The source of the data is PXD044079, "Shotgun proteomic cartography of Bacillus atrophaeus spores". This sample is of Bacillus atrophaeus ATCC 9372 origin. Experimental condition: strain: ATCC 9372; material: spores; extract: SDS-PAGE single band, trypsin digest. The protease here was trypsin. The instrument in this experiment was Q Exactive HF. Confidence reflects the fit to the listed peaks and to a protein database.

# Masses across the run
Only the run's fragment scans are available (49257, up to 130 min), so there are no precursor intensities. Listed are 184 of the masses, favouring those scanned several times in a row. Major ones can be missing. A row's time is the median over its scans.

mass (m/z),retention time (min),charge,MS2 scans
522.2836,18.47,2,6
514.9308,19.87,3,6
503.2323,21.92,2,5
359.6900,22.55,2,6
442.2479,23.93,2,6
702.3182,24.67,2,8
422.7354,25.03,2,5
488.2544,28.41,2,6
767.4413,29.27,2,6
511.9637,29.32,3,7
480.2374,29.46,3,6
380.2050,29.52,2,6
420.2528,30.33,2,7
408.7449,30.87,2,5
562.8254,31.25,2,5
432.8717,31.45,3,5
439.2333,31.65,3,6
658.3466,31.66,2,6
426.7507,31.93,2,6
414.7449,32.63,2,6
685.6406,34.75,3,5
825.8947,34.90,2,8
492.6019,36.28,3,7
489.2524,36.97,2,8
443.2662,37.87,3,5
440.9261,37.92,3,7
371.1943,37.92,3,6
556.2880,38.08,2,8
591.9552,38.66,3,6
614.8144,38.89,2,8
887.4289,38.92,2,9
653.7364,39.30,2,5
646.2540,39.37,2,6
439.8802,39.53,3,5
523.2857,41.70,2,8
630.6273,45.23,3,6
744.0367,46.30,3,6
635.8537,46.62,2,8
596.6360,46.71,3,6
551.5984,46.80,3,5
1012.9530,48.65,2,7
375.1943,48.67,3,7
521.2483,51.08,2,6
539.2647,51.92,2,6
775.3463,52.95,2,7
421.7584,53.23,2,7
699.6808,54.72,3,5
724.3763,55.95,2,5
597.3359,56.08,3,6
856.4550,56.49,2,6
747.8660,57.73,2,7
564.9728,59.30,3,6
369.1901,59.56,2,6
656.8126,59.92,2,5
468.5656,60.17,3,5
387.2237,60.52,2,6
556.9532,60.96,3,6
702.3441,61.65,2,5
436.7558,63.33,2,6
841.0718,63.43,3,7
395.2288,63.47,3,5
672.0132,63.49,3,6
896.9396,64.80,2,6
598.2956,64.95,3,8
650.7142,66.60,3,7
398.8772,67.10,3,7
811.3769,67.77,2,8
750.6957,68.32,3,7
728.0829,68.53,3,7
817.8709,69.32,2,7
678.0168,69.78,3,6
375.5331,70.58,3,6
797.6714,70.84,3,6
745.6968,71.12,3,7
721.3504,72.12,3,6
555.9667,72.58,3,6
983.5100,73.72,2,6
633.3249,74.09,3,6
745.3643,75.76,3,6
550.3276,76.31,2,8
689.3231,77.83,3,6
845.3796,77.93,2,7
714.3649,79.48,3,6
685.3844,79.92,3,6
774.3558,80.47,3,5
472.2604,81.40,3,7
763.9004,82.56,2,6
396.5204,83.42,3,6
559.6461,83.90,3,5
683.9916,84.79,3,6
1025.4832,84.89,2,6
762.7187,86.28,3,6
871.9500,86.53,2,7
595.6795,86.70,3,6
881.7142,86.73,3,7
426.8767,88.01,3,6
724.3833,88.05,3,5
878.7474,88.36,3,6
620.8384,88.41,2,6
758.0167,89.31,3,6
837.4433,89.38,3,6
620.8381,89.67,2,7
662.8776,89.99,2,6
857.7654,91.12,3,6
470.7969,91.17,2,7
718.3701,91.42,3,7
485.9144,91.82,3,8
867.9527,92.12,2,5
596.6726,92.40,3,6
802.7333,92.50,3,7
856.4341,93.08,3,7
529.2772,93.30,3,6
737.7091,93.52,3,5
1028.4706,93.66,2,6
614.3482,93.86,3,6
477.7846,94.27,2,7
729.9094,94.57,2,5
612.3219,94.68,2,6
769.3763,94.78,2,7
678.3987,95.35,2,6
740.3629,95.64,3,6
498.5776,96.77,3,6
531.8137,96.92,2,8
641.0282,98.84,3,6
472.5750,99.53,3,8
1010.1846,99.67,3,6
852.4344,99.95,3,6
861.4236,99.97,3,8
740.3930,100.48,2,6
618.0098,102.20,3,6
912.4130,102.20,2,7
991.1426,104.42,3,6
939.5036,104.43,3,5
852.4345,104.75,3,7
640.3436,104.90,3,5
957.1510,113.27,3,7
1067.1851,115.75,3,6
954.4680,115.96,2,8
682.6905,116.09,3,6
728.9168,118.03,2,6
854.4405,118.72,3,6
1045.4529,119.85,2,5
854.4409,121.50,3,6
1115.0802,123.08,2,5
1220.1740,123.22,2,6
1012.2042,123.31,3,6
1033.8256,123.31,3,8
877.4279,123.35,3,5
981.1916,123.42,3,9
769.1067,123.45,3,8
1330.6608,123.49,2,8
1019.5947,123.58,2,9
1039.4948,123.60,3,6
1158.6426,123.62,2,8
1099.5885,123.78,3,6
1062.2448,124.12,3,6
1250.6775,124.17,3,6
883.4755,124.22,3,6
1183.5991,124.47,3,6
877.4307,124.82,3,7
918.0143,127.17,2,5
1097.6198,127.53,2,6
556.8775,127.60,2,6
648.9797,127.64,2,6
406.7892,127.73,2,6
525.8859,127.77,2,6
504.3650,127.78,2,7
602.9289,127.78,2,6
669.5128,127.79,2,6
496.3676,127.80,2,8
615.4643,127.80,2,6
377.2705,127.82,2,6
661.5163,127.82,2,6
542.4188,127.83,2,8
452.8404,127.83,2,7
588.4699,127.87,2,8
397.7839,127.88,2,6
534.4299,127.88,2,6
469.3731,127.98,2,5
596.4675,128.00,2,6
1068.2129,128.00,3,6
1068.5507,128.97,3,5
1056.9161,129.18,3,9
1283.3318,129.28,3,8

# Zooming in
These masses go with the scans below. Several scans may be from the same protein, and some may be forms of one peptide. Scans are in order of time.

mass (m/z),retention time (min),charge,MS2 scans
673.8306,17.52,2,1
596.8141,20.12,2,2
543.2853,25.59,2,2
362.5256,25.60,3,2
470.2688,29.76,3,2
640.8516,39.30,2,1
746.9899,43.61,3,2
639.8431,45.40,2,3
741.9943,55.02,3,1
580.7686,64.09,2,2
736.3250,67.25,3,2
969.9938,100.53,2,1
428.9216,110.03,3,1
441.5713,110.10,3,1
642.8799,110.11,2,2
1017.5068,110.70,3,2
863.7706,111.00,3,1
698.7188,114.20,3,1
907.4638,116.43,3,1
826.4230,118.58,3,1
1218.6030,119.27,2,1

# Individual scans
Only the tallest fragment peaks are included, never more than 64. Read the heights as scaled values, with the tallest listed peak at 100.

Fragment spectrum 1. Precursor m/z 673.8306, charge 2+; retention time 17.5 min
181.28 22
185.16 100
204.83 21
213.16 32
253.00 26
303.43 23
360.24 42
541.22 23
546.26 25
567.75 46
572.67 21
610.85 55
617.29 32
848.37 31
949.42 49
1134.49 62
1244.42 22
Matched peaks:
y3 +GKR	360.24
y7	848.37
y8 +T	949.42
y10 +GQ	1134.49
y10(2+)	567.75
y11(2+) +V	617.29
b2 +LV	213.16
a2	185.16
Sequences that fit: {"LVGQTEDEN[Deamidated]GKR": "90%"}
Protein: Probable glycine dehydrogenase (decarboxylating) subunit 1 (gcvPA, A0ABN3ZAU8)

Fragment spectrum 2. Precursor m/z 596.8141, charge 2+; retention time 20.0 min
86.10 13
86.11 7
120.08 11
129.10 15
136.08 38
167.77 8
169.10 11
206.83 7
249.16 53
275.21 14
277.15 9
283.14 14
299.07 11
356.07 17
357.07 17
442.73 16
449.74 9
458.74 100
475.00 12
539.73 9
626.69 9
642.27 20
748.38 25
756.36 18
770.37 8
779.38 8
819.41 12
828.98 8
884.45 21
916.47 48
Matched peaks:
y2 +KK	275.21
y6	748.38
y7 +A	819.41
y8 +P	916.47
y8(2+)	458.74
b2 +YL	277.15
y1-H2O	129.10
y8-H2O(2+)	449.74
a2	249.16
PA internal	169.10
PATEQD internal	642.27
imm. L/I	86.10
imm. Y	136.08
Sequences that fit: {"YLPATEQDKK": "90%"}
Protein: Probable glycine dehydrogenase (decarboxylating) subunit 1 (gcvPA, A0ABN3ZAU8)

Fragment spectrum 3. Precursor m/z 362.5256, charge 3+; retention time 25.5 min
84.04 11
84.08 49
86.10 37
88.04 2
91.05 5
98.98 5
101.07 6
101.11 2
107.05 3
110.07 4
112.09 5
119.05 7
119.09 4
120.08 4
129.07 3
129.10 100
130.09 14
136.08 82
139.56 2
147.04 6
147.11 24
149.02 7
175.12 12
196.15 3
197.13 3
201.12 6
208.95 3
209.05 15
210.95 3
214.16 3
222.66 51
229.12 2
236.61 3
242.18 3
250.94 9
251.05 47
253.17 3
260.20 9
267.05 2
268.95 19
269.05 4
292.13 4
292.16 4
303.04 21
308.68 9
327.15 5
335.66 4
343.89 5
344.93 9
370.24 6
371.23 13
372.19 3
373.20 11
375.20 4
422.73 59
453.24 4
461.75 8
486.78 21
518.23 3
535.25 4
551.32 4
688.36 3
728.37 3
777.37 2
Matched peaks:
y1 +K	147.11
y2 +I	260.20
y4 +YQ	551.32
y7(2+) +KQD	461.75
b2 +YK	292.16
b4 +QD	535.25
y1-H2O	129.10
y1-NH3	130.09
y2-H2O	242.18
y3-H2O	370.24
y3-NH3	371.23
y6-NH3	777.37
y7-NH3(2+)	453.24
b4-NH3	518.23
KQD internal	372.19
imm. Q-NH3	84.04
imm. K-NH3	84.08
imm. L/I	86.10
imm. D	88.04
imm. Q	101.07
imm. K	101.11
imm. Y	136.08
Sequences that fit: {"YKQDYQIK": "99%"}
Protein: Probable glycine dehydrogenase (decarboxylating) subunit 1 (gcvPA, A0ABN3ZAU8)

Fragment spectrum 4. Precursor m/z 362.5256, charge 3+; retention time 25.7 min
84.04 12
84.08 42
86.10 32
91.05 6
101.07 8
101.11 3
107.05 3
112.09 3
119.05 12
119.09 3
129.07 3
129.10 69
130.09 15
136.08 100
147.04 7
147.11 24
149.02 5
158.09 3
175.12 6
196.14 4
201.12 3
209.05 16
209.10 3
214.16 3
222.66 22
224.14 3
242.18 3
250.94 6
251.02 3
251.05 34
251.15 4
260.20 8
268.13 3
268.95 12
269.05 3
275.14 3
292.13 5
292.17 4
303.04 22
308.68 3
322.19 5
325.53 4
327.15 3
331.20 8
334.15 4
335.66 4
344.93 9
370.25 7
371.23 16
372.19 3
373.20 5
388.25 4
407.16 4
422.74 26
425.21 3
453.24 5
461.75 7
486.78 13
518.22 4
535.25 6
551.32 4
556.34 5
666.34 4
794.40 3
Same precursor as scan 3 and at about the same time. Recurring here: that scan's b2, b4, y1, y2, y4 and y7(2+).
Matched peaks:
y1 +K	147.11
y2 +I	260.20
y3 +Q	388.25
y4 +Y	551.32
y5 +D	666.34
y6 +Q	794.40
y7(2+) +K	461.75
b2 +YK	292.17
b4 +QD	535.25
b4(2+)	268.13
y1-H2O	129.10
y1-NH3	130.09
y2-H2O	242.18
y3-H2O	370.25
y3-NH3	371.23
y7-NH3(2+)	453.24
b2-NH3	275.14
b4-NH3	518.22
KQD internal	372.19
QDY internal	407.16
imm. Q-NH3	84.04
imm. K-NH3	84.08
imm. L/I	86.10
imm. Q	101.07
imm. K	101.11
imm. Y	136.08
Sequences that fit: {"YKQDYQIK": "99%"}
Protein: Probable glycine dehydrogenase (decarboxylating) subunit 1 (gcvPA, A0ABN3ZAU8)

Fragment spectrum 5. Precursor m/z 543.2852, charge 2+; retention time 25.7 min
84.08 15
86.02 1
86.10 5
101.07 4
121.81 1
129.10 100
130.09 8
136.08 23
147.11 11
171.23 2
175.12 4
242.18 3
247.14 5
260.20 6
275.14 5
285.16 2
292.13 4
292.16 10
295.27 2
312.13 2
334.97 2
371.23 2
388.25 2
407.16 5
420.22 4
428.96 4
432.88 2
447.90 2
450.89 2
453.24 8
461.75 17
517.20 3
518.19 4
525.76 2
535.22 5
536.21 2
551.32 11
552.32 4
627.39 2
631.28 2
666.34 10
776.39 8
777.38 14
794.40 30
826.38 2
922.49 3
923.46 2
The same neutral mass as scan 3, in a different charge state and at about the same time. The peaks in common include scan 3's b2, y1, y2, y4 and y7(2+).
Matched peaks:
y1 +K	147.11
y2 +I	260.20
y3 +Q	388.25
y4 +Y	551.32
y5 +D	666.34
y6 +Q	794.40
y7 +K	922.49
y7(2+)	461.75
b2 +YK	292.16
b3 +Q	420.22
b6 +DYQ	826.38
y1-H2O	129.10
y1-NH3	130.09
y2-H2O	242.18
y3-NH3	371.23
y6-H2O	776.39
y6-NH3	777.38
y7-NH3(2+)	453.24
b2-NH3	275.14
QDY internal	407.16
QDYQ internal	535.22
imm. K-NH3	84.08
imm. L/I	86.10
imm. Q	101.07
imm. Y	136.08
Sequences that fit: {"YKQDYQIK": "99%"}
Protein: Probable glycine dehydrogenase (decarboxylating) subunit 1 (gcvPA, A0ABN3ZAU8)

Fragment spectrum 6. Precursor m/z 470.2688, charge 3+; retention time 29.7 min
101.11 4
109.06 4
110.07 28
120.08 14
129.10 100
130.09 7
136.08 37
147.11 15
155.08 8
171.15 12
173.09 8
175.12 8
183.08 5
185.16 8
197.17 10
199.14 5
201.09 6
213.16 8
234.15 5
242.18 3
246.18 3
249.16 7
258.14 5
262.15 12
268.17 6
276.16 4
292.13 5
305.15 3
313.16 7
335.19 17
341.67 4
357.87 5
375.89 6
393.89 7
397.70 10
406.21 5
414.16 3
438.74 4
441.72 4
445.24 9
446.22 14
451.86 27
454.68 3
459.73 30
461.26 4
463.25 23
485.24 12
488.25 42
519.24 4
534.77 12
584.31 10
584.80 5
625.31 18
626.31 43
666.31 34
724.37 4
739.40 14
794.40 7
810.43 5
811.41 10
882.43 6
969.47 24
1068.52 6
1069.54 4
Matched peaks:
y1 +R	175.12
y2 +S	262.15
y4 +PE	488.25
y5 +H	625.31
y5(2+)	313.16
y6 +V	724.37
y7 +S	811.41
y7(2+)	406.21
y8 +A	882.43
y8(2+)	441.72
y9 +S	969.47
y9(2+)	485.24
y10(2+) +V	534.77
y11(2+) +V	584.31
b2 +KI	242.18
a1	101.11
VSA internal	258.14
imm. H	110.07
Sequences that fit: {"KIVVSASVHPESR": "99%"}
Protein: Probable glycine dehydrogenase (decarboxylating) subunit 1 (gcvPA, A0ABN3ZAU8)
Likely interfering peptide: EALYQTSK [z=2] - y1 147.11, b2 201.09, y2 234.15, y3 335.19, y4 463.25, y5 626.31, y6 739.40, y7 810.43

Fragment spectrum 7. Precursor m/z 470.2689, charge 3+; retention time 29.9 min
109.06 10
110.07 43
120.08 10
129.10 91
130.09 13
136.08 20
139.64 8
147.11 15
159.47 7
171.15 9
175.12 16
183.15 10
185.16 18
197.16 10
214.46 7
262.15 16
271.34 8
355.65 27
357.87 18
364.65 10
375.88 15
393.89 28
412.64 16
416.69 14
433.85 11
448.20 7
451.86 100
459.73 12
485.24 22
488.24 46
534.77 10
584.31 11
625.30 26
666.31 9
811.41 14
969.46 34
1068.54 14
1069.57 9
The same precursor as scan 6 and at about the same time. The peaks in common include that scan's y2, y4, y5, y7, y9, y9(2+), y10(2+) and y11(2+).
Matched peaks:
y1 +R	175.12
y2 +S	262.15
y4 +PE	488.24
y5 +H	625.30
y7 +SV	811.41
y9 +SA	969.46
y9(2+)	485.24
y10 +V	1068.54
y10(2+)	534.77
y11(2+) +V	584.31
imm. H	110.07
Sequences that fit: {"KIVVSASVHPESR": "99%"}
Protein: Probable glycine dehydrogenase (decarboxylating) subunit 1 (gcvPA, A0ABN3ZAU8)

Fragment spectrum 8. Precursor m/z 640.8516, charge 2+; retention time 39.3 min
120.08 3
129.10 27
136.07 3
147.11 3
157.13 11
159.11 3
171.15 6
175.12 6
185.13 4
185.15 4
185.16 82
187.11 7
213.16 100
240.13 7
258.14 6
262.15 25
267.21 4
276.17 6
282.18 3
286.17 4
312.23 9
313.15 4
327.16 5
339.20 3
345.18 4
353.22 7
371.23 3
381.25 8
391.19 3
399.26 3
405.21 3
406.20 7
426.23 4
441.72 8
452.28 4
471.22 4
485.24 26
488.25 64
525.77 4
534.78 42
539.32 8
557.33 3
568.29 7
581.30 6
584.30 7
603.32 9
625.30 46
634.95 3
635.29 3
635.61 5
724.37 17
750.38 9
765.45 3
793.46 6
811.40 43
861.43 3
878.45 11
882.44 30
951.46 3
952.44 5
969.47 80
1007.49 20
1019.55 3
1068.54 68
Against scan 6, the neutral mass is about 128.10 Da lighter. Shared peaks include scan 6's y7, y7(2+), y8, y8(2+), y9, y9(2+), y10(2+) and y11(2+).
Matched peaks:
y1 +R	175.12
y2 +S	262.15
y3 +E	391.19
y4 +P	488.25
y5 +H	625.30
y6 +V	724.37
y7 +S	811.40
y7(2+)	406.20
y8 +A	882.44
y8(2+)	441.72
y9 +S	969.47
y9(2+)	485.24
y10 +V	1068.54
y10(2+)	534.78
y11(2+) +V	584.30
b2 +IV	213.16
b3 +V	312.23
b4 +S	399.26
b6 +AS	557.33
b8 +VH	793.46
b10 +PE	1019.55
y4-NH3	471.22
y9-H2O	951.46
y9-NH3	952.44
y10-H2O(2+)	525.77
b4-H2O	381.25
b5-H2O	452.28
b6-H2O	539.32
a2	185.16
VS-CO internal	159.11
VS internal	187.11
VSA-H2O internal	240.13
VSA internal	258.14
VVS internal	286.17
VSAS internal	345.18
Sequences that fit: {"IVVSASVHPESR": "99%"}
Protein: Probable glycine dehydrogenase (decarboxylating) subunit 1 (gcvPA, A0ABN3ZAU8)
Likely interfering peptide: FKEQFGAAATGR [z=2] - b2 276.17, b3 405.21, y7 603.32, y8 750.38, y9 878.45, y10 1007.49

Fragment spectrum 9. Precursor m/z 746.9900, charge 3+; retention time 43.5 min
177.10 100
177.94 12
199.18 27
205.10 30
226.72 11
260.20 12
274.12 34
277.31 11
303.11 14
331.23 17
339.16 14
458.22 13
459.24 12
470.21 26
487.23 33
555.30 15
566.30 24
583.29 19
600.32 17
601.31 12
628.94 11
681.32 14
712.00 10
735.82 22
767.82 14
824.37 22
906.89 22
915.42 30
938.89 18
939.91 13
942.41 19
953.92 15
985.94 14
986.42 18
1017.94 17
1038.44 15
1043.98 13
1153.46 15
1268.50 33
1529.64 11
Matched peaks:
y5	566.30
y6 +D	681.32
y8 +PH	915.42
y8(2+)	458.22
y13(2+)	767.82
y14(2+) +I	824.37
y17(2+) +GGD	938.89
y19(2+) +SA	1017.94
b2 +GF	205.10
y19-CH4SO(2+)	985.94
b3-H2O	274.12
a2	177.10
Sequences that fit: {"GFSAGGDIHM[Oxidation]M[Oxidation]TSPHDSGQFK": "90%"}
Protein: Enoyl-CoA hydratase (BATR1942_02560, A0ABM5LUZ2)

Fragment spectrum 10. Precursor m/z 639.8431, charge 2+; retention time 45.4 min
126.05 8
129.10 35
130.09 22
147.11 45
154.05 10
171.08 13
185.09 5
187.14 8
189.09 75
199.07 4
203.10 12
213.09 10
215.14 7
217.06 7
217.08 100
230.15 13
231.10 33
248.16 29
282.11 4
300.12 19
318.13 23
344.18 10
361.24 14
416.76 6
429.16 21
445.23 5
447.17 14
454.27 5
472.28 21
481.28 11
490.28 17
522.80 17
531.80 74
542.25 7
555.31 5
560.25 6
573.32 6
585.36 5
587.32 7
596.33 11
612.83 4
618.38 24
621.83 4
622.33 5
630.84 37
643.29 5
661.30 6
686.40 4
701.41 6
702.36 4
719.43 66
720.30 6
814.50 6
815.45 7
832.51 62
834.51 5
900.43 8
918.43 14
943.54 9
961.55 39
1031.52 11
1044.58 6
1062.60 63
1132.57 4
Matched peaks:
y1 +K	147.11
y2 +T	248.16
y3 +L	361.24
y4 +E	490.28
y5 +K	618.38
y6 +T	719.43
y7 +L	832.51
y7(2+)	416.76
y8 +E	961.55
y8(2+)	481.28
y9 +T	1062.60
y9(2+)	531.80
y10(2+) +E	596.33
b2 +SE	217.08
b3 +T	318.13
b4 +E	447.17
b5 +L	560.25
b6 +T	661.30
b8 +KE	918.43
b9 +L	1031.52
b10 +T	1132.57
y1-H2O	129.10
y1-NH3	130.09
y2-H2O	230.15
y4-H2O	472.28
y6-H2O	701.41
y7-H2O	814.50
y8-H2O	943.54
y9-H2O(2+)	522.80
y10-H2O(2+)	587.32
b2-H2O	199.07
b3-H2O	300.12
b4-H2O	429.16
b5-H2O	542.25
b6-H2O	643.29
b8-H2O	900.43
a2	189.09
precursor-H2O(2+)	630.84
LT-CO internal	187.14
ET-CO internal	203.10
ET-H2O internal	213.09
LT internal	215.14
ET internal	231.10
TEL internal	344.18
TELT internal	445.23
Sequences that fit: {"SETELTKELTK": "99%"}
Protein: Probable glycine dehydrogenase (decarboxylating) subunit 1 (gcvPA, A0ABN3ZAU8)

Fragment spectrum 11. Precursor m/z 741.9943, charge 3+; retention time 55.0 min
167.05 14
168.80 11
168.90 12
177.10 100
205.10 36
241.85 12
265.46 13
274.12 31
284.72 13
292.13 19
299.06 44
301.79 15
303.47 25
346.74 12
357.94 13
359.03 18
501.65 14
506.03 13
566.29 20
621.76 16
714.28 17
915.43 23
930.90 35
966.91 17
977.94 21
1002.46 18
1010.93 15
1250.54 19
Matched peaks:
y5	566.29
y8 +PHD	915.43
y9 +S	1002.46
y11 +M[Oxidation]T	1250.54
y17(2+)	930.90
b2 +GF	205.10
b3 +S	292.13
b3-H2O	274.12
a2	177.10
Sequences that fit: {"GFSAGGDIHMM[Oxidation]TSPHDSGQFK with an M+1 precursor": "70%", "GFSAGGDIHM[Oxidation]MTSPHDSGQFK with an M+1 precursor": "15%"}
Too few site-determining ions to place the modification firmly.
Protein: Enoyl-CoA hydratase (BATR1942_02560, A0ABM5LUZ2)

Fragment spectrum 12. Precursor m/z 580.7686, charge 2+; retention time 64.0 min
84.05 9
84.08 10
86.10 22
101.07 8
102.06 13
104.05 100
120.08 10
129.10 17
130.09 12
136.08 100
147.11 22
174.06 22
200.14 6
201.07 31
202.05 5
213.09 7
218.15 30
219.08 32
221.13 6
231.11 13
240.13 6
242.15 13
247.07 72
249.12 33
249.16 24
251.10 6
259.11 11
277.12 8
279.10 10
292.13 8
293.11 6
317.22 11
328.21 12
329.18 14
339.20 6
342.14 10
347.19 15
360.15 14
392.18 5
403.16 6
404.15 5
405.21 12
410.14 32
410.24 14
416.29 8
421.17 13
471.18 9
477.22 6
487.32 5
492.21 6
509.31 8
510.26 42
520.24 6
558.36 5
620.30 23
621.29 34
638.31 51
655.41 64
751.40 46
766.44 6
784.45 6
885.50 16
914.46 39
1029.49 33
Matched peaks:
y1 +K	147.11
y2 +A	218.15
y3 +E	347.19
y4 +Y	510.26
y5 +Q	638.31
y6 +I	751.40
y7 +Y	914.46
y8 +D	1029.49
b2 +MD	247.07
b3 +Y	410.14
y1-H2O	129.10
y1-NH3	130.09
y2-H2O	200.14
y3-H2O	329.18
y5-H2O	620.30
y5-NH3	621.29
a2	219.08
IQ internal	242.15
DY-CO internal	251.10
DY internal	279.10
QY internal	292.13
YE internal	293.11
DYI internal	392.18
QYE-H2O internal	403.16
YIQ internal	405.21
QYE internal	421.17
QYEA internal	492.21
DYIQ internal	520.24
imm. E-H2O	84.05
imm. K-NH3	84.08
imm. L/I	86.10
imm. Q	101.07
imm. E	102.06
imm. M	104.05
imm. Y	136.08
Sequences that fit: {"MDYIQYEAK": "99%"}
Protein: Enoyl-CoA hydratase (BATR1942_02560, A0ABM5LUZ2)
Likely interfering peptide: EFTEPAAVAVK [z=2] - b2 277.12, y3 317.22, y4 416.29, y5 487.32, y6 558.36, y7 655.41, y8 784.45, y9 885.50

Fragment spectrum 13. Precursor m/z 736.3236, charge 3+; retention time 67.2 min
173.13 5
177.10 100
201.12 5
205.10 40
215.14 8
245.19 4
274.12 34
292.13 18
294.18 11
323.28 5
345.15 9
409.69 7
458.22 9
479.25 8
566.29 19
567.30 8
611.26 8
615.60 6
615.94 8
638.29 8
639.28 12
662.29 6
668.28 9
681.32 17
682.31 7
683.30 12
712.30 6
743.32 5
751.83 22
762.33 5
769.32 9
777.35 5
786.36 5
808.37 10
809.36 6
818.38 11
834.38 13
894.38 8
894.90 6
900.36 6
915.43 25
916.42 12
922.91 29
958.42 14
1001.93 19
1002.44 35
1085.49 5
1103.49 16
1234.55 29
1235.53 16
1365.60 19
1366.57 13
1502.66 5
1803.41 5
Compared with scan 9, this peptide measures about 32.00 Da lighter. Shared peaks include that scan's b2, y5, y6, y8 and y8(2+). Shifted by that mass, divided by the ion's charge: scan 9's y13(2+) to 751.83, y14(2+) to 808.37, y17(2+) to 922.91, y19(2+) to 1001.93.
Matched peaks:
y2 +FK	294.18
y5 +SGQ	566.29
y6 +D	681.32
y7 +H	818.38
y7(2+)	409.69
y8 +P	915.43
y8(2+)	458.22
y10 +TS	1103.49
y11 +M	1234.55
y12 +M	1365.60
y12(2+)	683.30
y13 +H	1502.66
y13(2+)	751.83
y14(2+) +I	808.37
y16(2+) +GD	894.38
y17(2+) +G	922.91
y18(2+) +A	958.42
y18(3+)	639.28
y19(2+) +S	1001.93
b2 +GF	205.10
b3 +S	292.13
y10-H2O	1085.49
y13-NH3(2+)	743.32
b3-H2O	274.12
b4-H2O	345.15
a2	177.10
Sequences that fit: {"GFSAGGDIHMMTSPHDSGQFK": "99%"}
Protein: Enoyl-CoA hydratase (BATR1942_02560, A0ABM5LUZ2)

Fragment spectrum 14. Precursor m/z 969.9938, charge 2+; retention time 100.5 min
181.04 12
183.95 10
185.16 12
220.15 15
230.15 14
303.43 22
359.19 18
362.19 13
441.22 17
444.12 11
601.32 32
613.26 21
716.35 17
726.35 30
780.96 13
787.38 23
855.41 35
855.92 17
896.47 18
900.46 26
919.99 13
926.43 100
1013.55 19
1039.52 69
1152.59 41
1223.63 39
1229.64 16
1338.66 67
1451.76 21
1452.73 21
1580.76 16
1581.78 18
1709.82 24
Matched peaks:
y3 +RHE	441.22
y5 +GD	613.26
y6 +L	726.35
y7 +E	855.41
y8 +A	926.43
y9 +I	1039.52
y10 +L	1152.59
y11 +A	1223.63
y12 +D	1338.66
y13 +I	1451.76
y14 +E	1580.76
y15 +E	1709.82
b2 +TK	230.15
b3 +E	359.19
b5 +EI	601.32
b6 +D	716.35
b7 +A	787.38
b8 +L	900.46
b9 +I	1013.55
b16(2+)	896.47
Sequences that fit: {"TKEEIDALIAELGDRHE": "99%"}
Protein: Probable glycine dehydrogenase (decarboxylating) subunit 1 (gcvPA, A0ABN3ZAU8)

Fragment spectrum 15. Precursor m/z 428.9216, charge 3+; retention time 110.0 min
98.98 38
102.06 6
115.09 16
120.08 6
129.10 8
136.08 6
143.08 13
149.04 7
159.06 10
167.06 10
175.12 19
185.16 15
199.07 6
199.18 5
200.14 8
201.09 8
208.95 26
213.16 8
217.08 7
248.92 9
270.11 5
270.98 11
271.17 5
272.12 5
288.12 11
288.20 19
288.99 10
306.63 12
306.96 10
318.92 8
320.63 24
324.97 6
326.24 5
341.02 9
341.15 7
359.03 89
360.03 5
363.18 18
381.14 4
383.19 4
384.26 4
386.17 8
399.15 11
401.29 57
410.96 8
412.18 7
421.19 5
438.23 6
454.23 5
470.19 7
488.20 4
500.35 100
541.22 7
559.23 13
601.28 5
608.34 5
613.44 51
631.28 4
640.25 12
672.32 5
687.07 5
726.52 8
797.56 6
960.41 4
Matched peaks:
y1 +R	175.12
y2 +L	288.20
y3 +L	401.29
y4 +V	500.35
y5 +I	613.44
y6 +L	726.52
y7 +A	797.56
b2 +AA	143.08
b3 +E	272.12
b5 +SE	488.20
b6 +A	559.23
b7 +L	672.32
y2-NH3	271.17
y3-NH3	384.26
b4-H2O	341.15
b5-H2O	470.19
b6-H2O	541.22
a2	115.09
IV-CO internal	185.16
ES-H2O internal	199.07
AE internal	201.09
IV internal	213.16
ES internal	217.08
AES-H2O internal	270.11
AES internal	288.12
LIV internal	326.24
imm. E	102.06
Sequences that fit: {"AAESEALIVLLR": "99%"}
Protein: Enoyl-CoA hydratase (BATR1942_02560, A0ABM5LUZ2)

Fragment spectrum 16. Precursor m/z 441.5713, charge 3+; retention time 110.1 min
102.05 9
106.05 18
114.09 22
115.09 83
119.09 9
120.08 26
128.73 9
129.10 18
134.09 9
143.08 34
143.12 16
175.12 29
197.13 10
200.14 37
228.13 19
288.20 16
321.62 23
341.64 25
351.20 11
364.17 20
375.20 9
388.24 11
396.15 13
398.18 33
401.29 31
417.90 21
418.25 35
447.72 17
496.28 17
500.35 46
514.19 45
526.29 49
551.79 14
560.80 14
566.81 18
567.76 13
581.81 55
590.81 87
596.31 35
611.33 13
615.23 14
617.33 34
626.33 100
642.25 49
Against scan 15, the neutral mass is about 37.95 Da heavier. Shared peaks include scan 15's b2, y1, y2, y3 and y4.
Matched peaks:
y1 +R	175.12
y2 +L	288.20
y3 +L	401.29
y4 +V	500.35
y9(2+)	526.29
y9(3+)	351.20
y10(2+) +E	590.81
y11(2+) +A	626.33
b2 +AA	143.08
y10-H2O(2+)	581.81
y11-H2O(2+)	617.33
a2	115.09
imm. E	102.05
Sequences that fit: {"AAESEALIVLLR and a calcium ion in place of two protons (+37.947 Da), position not fixed by the fragments": "90%"}
Protein: Enoyl-CoA hydratase (BATR1942_02560, A0ABM5LUZ2)

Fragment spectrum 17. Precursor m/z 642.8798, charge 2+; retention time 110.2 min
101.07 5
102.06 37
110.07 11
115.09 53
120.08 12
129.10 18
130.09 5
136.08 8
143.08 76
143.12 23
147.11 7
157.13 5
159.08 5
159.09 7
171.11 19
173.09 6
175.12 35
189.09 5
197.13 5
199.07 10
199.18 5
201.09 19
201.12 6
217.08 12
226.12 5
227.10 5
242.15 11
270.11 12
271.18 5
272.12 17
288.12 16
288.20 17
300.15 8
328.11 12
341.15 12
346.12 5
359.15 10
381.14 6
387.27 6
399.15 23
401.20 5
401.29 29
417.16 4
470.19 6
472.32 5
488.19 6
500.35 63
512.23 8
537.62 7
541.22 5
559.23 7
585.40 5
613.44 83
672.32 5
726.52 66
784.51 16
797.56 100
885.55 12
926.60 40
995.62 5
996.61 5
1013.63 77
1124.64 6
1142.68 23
Same neutral mass as scan 15, in a different charge state and at about the same time. Shared peaks include scan 15's b7, y1, y2, y3, y4, y5, y6 and y7.
Matched peaks:
y1 +R	175.12
y2 +L	288.20
y3 +L	401.29
y4 +V	500.35
y5 +I	613.44
y6 +L	726.52
y7 +A	797.56
y8 +E	926.60
y9 +S	1013.63
y10 +E	1142.68
b2 +AA	143.08
b3 +E	272.12
b4 +S	359.15
b5 +E	488.19
b6 +A	559.23
b7 +L	672.32
y2-NH3	271.18
y9-H2O	995.62
y9-NH3	996.61
b4-H2O	341.15
b5-H2O	470.19
a2	115.09
AE-CO internal	173.09
ES-CO internal	189.09
ES-H2O internal	199.07
AE internal	201.09
ES internal	217.08
AES-H2O internal	270.11
AES internal	288.12
ESE-H2O internal	328.11
ESE internal	346.12
SEAL internal	401.20
imm. E	102.06
Sequences that fit: {"AAESEALIVLLR": "99%"}
Protein: Enoyl-CoA hydratase (BATR1942_02560, A0ABM5LUZ2)
Likely interfering peptide: VAAVEAEGDAQTGINIVLR [z=3] - b2 171.11, b3 242.15, y3 387.27, y7 784.51, y8 885.55

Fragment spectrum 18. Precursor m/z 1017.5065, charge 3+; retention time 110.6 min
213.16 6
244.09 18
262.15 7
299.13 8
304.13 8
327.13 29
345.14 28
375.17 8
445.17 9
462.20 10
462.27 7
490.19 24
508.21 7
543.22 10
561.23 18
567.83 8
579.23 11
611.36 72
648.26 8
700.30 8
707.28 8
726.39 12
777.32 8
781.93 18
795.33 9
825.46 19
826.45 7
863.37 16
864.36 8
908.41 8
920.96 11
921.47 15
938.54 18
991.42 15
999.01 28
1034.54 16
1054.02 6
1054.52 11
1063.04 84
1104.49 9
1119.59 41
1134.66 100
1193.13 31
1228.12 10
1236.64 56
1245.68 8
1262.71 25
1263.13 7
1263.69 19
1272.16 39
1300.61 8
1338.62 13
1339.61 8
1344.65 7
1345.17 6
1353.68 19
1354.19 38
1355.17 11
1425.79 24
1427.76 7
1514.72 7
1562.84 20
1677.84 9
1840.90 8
Matched peaks:
y2 +SR	262.15
y5 +HVI	611.36
y6 +D	726.39
y7 +V	825.46
y8 +I	938.54
y10 +PV	1134.66
y10(2+)	567.83
y11 +Q	1262.71
y12 +Y	1425.79
y13 +H	1562.84
y13(2+)	781.93
y14 +D	1677.84
y15(2+) +Y	920.96
y17(2+) +GV	999.01
y18(2+) +A	1034.54
y19(2+) +G	1063.04
y20(2+) +L	1119.59
y21(2+) +F	1193.13
y22(2+) +S	1236.64
y23(2+) +A	1272.16
y24(2+) +Y	1353.68
b3 +DAG	244.09
b4 +T	345.14
b5 +Y	508.21
b6 +A	579.23
b25(2+)	1338.62
y11-NH3	1245.68
y19-H2O(2+)	1054.02
y19-NH3(2+)	1054.52
y22-NH3(2+)	1228.12
y23-H2O(2+)	1263.13
y24-NH3(2+)	1345.17
b4-H2O	327.13
b5-H2O	490.19
b6-H2O	561.23
b7-H2O	648.26
b8-H2O	795.33
b9-H2O	908.41
VI internal	213.16
y15(2+) M+1	921.47
y24(2+) M+1	1354.19
Sequences that fit: {"DAGTYASFLGAGVYDHYQPVIVDHVISR": "99%"}
Protein: Probable glycine dehydrogenase (decarboxylating) subunit 1 (gcvPA, A0ABN3ZAU8)

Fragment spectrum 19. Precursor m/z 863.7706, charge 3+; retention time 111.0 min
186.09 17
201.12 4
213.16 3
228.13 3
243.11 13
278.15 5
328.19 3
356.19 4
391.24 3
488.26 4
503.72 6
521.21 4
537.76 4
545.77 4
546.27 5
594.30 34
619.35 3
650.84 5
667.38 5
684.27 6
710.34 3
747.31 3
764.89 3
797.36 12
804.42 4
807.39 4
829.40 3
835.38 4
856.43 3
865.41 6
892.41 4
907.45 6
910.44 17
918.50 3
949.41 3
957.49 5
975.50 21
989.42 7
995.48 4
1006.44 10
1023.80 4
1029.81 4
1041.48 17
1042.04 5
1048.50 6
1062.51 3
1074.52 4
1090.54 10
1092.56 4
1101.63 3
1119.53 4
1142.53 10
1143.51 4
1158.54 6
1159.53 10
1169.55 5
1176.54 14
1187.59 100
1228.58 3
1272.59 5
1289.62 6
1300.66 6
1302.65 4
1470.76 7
Matched peaks:
y2 +MK	278.15
y3 +L	391.24
y5 +YL	667.38
y8 +GGH	918.50
y9 +G	975.50
y9(2+)	488.26
y10 +D	1090.54
y10(2+)	545.77
y11 +P	1187.59
y11(2+)	594.30
y12 +I	1300.66
y12(2+)	650.84
y14 +GL	1470.76
b2 +NA	186.09
b3 +G	243.11
b4 +L	356.19
b8	835.38
b9 +N	949.41
b10 +G	1006.44
b11 +I	1119.53
b12 +G	1176.54
b13 +L	1289.62
b10-NH3	989.42
b12-H2O	1158.54
b12-NH3	1159.53
b13-NH3	1272.59
a4	328.19
a8	807.39
GIG internal	228.13
PDGGGH internal	521.21
Sequences that fit: {"NAGLAM[Oxidation]NFNGIGLIPDGGGHYLLMK": "99%"}
Protein: Enoyl-CoA hydratase (BATR1942_02560, A0ABM5LUZ2)

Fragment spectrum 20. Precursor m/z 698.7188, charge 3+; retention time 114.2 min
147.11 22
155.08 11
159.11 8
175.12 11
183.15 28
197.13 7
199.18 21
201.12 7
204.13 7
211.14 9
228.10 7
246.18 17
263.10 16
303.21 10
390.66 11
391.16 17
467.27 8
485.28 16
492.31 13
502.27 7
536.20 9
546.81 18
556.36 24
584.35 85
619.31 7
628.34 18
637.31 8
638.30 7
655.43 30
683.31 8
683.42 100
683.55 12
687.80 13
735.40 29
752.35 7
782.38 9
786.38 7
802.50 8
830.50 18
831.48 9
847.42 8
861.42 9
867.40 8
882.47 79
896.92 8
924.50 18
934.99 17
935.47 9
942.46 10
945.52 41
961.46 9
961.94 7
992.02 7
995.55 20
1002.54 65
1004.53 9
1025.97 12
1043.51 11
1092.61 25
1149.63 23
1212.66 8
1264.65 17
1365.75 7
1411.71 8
Matched peaks:
y1 +K	147.11
y2 +V	246.18
y4 +FV	492.31
y6 +NE	735.40
y7 +F	882.47
y8 +I	995.55
y9 +P	1092.61
y9(2+)	546.81
y10 +G	1149.63
y11 +D	1264.65
y12 +F	1411.71
b5	485.28
b6 +V	584.35
b7 +V	683.42
b9 +FD	945.52
b10 +G	1002.54
b5-H2O	467.27
a6	556.36
a7	655.43
GP internal	155.08
PI-CO internal	183.15
LS internal	201.12
PI internal	211.14
FD internal	263.10
FNE internal	391.16
Sequences that fit: {"RAGLSVVFDGPIFNEFVVK": "99%"}
Protein: Probable glycine dehydrogenase (decarboxylating) subunit 1 (gcvPA, A0ABN3ZAU8)

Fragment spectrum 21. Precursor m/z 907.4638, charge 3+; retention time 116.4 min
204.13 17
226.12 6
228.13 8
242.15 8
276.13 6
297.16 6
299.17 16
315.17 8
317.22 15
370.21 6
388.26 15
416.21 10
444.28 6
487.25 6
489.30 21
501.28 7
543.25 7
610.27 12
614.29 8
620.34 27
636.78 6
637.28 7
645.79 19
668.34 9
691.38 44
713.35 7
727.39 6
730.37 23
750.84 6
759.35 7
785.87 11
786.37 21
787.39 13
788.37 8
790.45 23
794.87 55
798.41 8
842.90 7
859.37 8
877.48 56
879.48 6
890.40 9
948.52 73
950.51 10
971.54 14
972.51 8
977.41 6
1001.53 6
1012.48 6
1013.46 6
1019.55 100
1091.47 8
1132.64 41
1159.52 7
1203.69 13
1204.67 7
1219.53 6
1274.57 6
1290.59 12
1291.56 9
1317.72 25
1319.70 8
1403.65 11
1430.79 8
Matched peaks:
y2 +GK	204.13
y3 +L	317.22
y4 +A	388.26
y5 +T	489.30
y6 +M	620.34
y7 +A	691.38
y8 +V	790.45
y9 +S	877.48
y10 +A	948.52
y11 +A	1019.55
y12 +L	1132.64
y14 +NA	1317.72
y15 +L	1430.79
b3 +DKA	315.17
b4 +T	416.21
b7 +SNI	730.37
b8 +C[Carbamidomethyl]	890.40
b10 +SN	1091.47
b11 +Q	1219.53
b11(2+)	610.27
b12(2+) +A	645.79
b13 +L	1403.65
b14(2+) +N	759.35
b15(2+) +A	794.87
y11-H2O	1001.53
y11-H2O(2+)	501.28
b2-H2O	226.12
b3-H2O	297.16
b7-NH3	713.35
b12-H2O(2+)	636.78
b12-NH3(2+)	637.28
b14-NH3(2+)	750.84
b15-H2O(2+)	785.87
b16-NH3(2+)	842.90
NI internal	228.13
ALG internal	242.15
ALN internal	299.17
ALNA internal	370.21
Sequences that fit: {"DKATSNIC[Carbamidomethyl]SNQALNALAASVAMTALGK": "99%"}
Protein: Probable glycine dehydrogenase (decarboxylating) subunit 1 (gcvPA, A0ABN3ZAU8)

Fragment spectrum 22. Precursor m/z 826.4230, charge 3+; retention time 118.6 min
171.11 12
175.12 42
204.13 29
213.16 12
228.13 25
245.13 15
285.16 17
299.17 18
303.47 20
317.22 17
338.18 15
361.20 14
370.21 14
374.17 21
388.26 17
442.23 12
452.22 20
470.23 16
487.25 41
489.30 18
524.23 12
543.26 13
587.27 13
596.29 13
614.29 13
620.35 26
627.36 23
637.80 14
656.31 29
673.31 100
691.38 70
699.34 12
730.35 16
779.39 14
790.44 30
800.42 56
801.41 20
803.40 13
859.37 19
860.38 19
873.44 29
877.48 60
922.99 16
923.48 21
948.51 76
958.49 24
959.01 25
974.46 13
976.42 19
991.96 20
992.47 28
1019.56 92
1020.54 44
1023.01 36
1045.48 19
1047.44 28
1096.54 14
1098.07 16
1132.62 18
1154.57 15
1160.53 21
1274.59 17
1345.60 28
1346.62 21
Against scan 21, this peptide measures about 243.12 Da lighter. The peaks in common include scan 21's y5, y6, y7, y8, y9, y10, y11 and y12. Moved by the same mass: scan 21's b7 to 487.25 (b5 here), b11 to 976.42 (b9 here), b13 to 1160.53 (b11 here).
Matched peaks:
y2 +GK	204.13
y3 +L	317.22
y4 +A	388.26
y5 +T	489.30
y6 +M	620.35
y7 +A	691.38
y8 +V	790.44
y9 +S	877.48
y10 +A	948.51
y11 +A	1019.56
y12 +L	1132.62
b4	374.17
b5 +I	487.25
b9	976.42
b10 +A	1047.44
b11 +L	1160.53
b12 +N	1274.59
b13 +A	1345.60
b5-NH3	470.23
ALN internal	299.17
ALNA internal	370.21
Sequences that fit: {"ATSNIC[Carbamidomethyl]SNQALNALAASVAMTALGK": "99%"}
Protein: Probable glycine dehydrogenase (decarboxylating) subunit 1 (gcvPA, A0ABN3ZAU8)

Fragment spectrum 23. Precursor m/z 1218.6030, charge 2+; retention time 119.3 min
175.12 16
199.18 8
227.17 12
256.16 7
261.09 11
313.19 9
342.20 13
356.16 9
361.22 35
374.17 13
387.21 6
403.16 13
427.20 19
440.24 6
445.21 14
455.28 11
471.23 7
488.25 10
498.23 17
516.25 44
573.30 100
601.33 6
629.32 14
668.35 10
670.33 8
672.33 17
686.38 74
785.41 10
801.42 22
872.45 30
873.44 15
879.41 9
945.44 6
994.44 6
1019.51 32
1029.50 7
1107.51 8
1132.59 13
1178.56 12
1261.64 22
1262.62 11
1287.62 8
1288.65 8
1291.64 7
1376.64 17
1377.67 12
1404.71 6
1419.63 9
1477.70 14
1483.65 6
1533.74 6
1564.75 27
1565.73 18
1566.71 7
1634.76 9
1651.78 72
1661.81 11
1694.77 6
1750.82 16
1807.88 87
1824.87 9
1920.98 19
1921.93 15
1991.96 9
Matched peaks:
y1 +R	175.12
y3 +SV	361.22
y5 +PD	573.30
y6 +I	686.38
y7 +D	801.42
y9 +FA	1019.51
y10 +L	1132.59
y11 +E	1261.64
y13 +TD	1477.70
y15 +SS	1651.78
y17 +GV	1807.88
y19 +AI	1991.96
b2 +EM	261.09
b3 +L	374.17
b4 +A	445.21
b5 +A	516.25
b6 +I	629.32
b8 +GV	785.41
b9 +S	872.45
b15	1564.75
b17 +AD	1750.82
y15-NH3	1634.76
b3-H2O	356.16
b4-H2O	427.20
b5-H2O	498.23
b7-H2O	668.35
a5	488.25
LAA internal	256.16
AAIG internal	313.19
MLAA internal	387.21
Sequences that fit: {"EMLAAIGVSSTDELFADIPDSVR": "99%"}
Protein: Probable glycine dehydrogenase (decarboxylating) subunit 1 (gcvPA, A0ABN3ZAU8)

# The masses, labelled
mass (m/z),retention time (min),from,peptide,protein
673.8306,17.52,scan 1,LVGQTEDEN[Deamidated]GKR,gcvPA
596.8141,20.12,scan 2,YLPATEQDKK,gcvPA
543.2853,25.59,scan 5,YKQDYQIK,gcvPA
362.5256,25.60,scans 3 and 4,YKQDYQIK,gcvPA
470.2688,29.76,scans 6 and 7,KIVVSASVHPESR,gcvPA
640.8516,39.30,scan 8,IVVSASVHPESR,gcvPA
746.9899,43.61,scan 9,GFSAGGDIHM[Oxidation]M[Oxidation]TSPHDSGQFK,Enoyl-CoA hydratase (A0ABM5LUZ2)
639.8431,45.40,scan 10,SETELTKELTK,gcvPA
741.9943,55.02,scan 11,GFSAGGDIHMM[Oxidation]TSPHDSGQFK with an M+1 precursor (site uncertain),Enoyl-CoA hydratase (A0ABM5LUZ2)
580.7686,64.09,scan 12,MDYIQYEAK,Enoyl-CoA hydratase (A0ABM5LUZ2)
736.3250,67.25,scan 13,GFSAGGDIHMMTSPHDSGQFK,Enoyl-CoA hydratase (A0ABM5LUZ2)
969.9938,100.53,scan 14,TKEEIDALIAELGDRHE,gcvPA
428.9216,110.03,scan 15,AAESEALIVLLR,Enoyl-CoA hydratase (A0ABM5LUZ2)
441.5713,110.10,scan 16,"AAESEALIVLLR, carrying a calcium ion in place of two protons (+37.947 Da) at an undetermined site",Enoyl-CoA hydratase (A0ABM5LUZ2)
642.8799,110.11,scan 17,AAESEALIVLLR,Enoyl-CoA hydratase (A0ABM5LUZ2)
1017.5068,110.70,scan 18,DAGTYASFLGAGVYDHYQPVIVDHVISR,gcvPA
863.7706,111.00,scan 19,NAGLAM[Oxidation]NFNGIGLIPDGGGHYLLMK,Enoyl-CoA hydratase (A0ABM5LUZ2)
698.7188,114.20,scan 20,RAGLSVVFDGPIFNEFVVK,gcvPA
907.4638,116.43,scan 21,DKATSNIC[Carbamidomethyl]SNQALNALAASVAMTALGK,gcvPA
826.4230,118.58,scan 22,ATSNIC[Carbamidomethyl]SNQALNALAASVAMTALGK,gcvPA
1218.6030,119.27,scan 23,EMLAAIGVSSTDELFADIPDSVR,gcvPA

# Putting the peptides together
- Scans 1, 2, 3, 4, 5, 6, 7, 8, 10, 14, 18, 20, 21, 22 and 23: 12 peptides of Probable glycine dehydrogenase (decarboxylating) subunit 1 (gcvPA, A0ABN3ZAU8). These scans cover residues 5-45, 49-59, 66-93, 157-169, 295-306, 322-348, 371-389 and 432-448 of its 448 residues.
- Scans 9, 11, 12, 13, 15, 16, 17 and 19: 4 peptides of Enoyl-CoA hydratase (BATR1942_02560, A0ABM5LUZ2). These scans cover residues 1-9, 41-52, 57-77 and 124-148 of its 255 residues.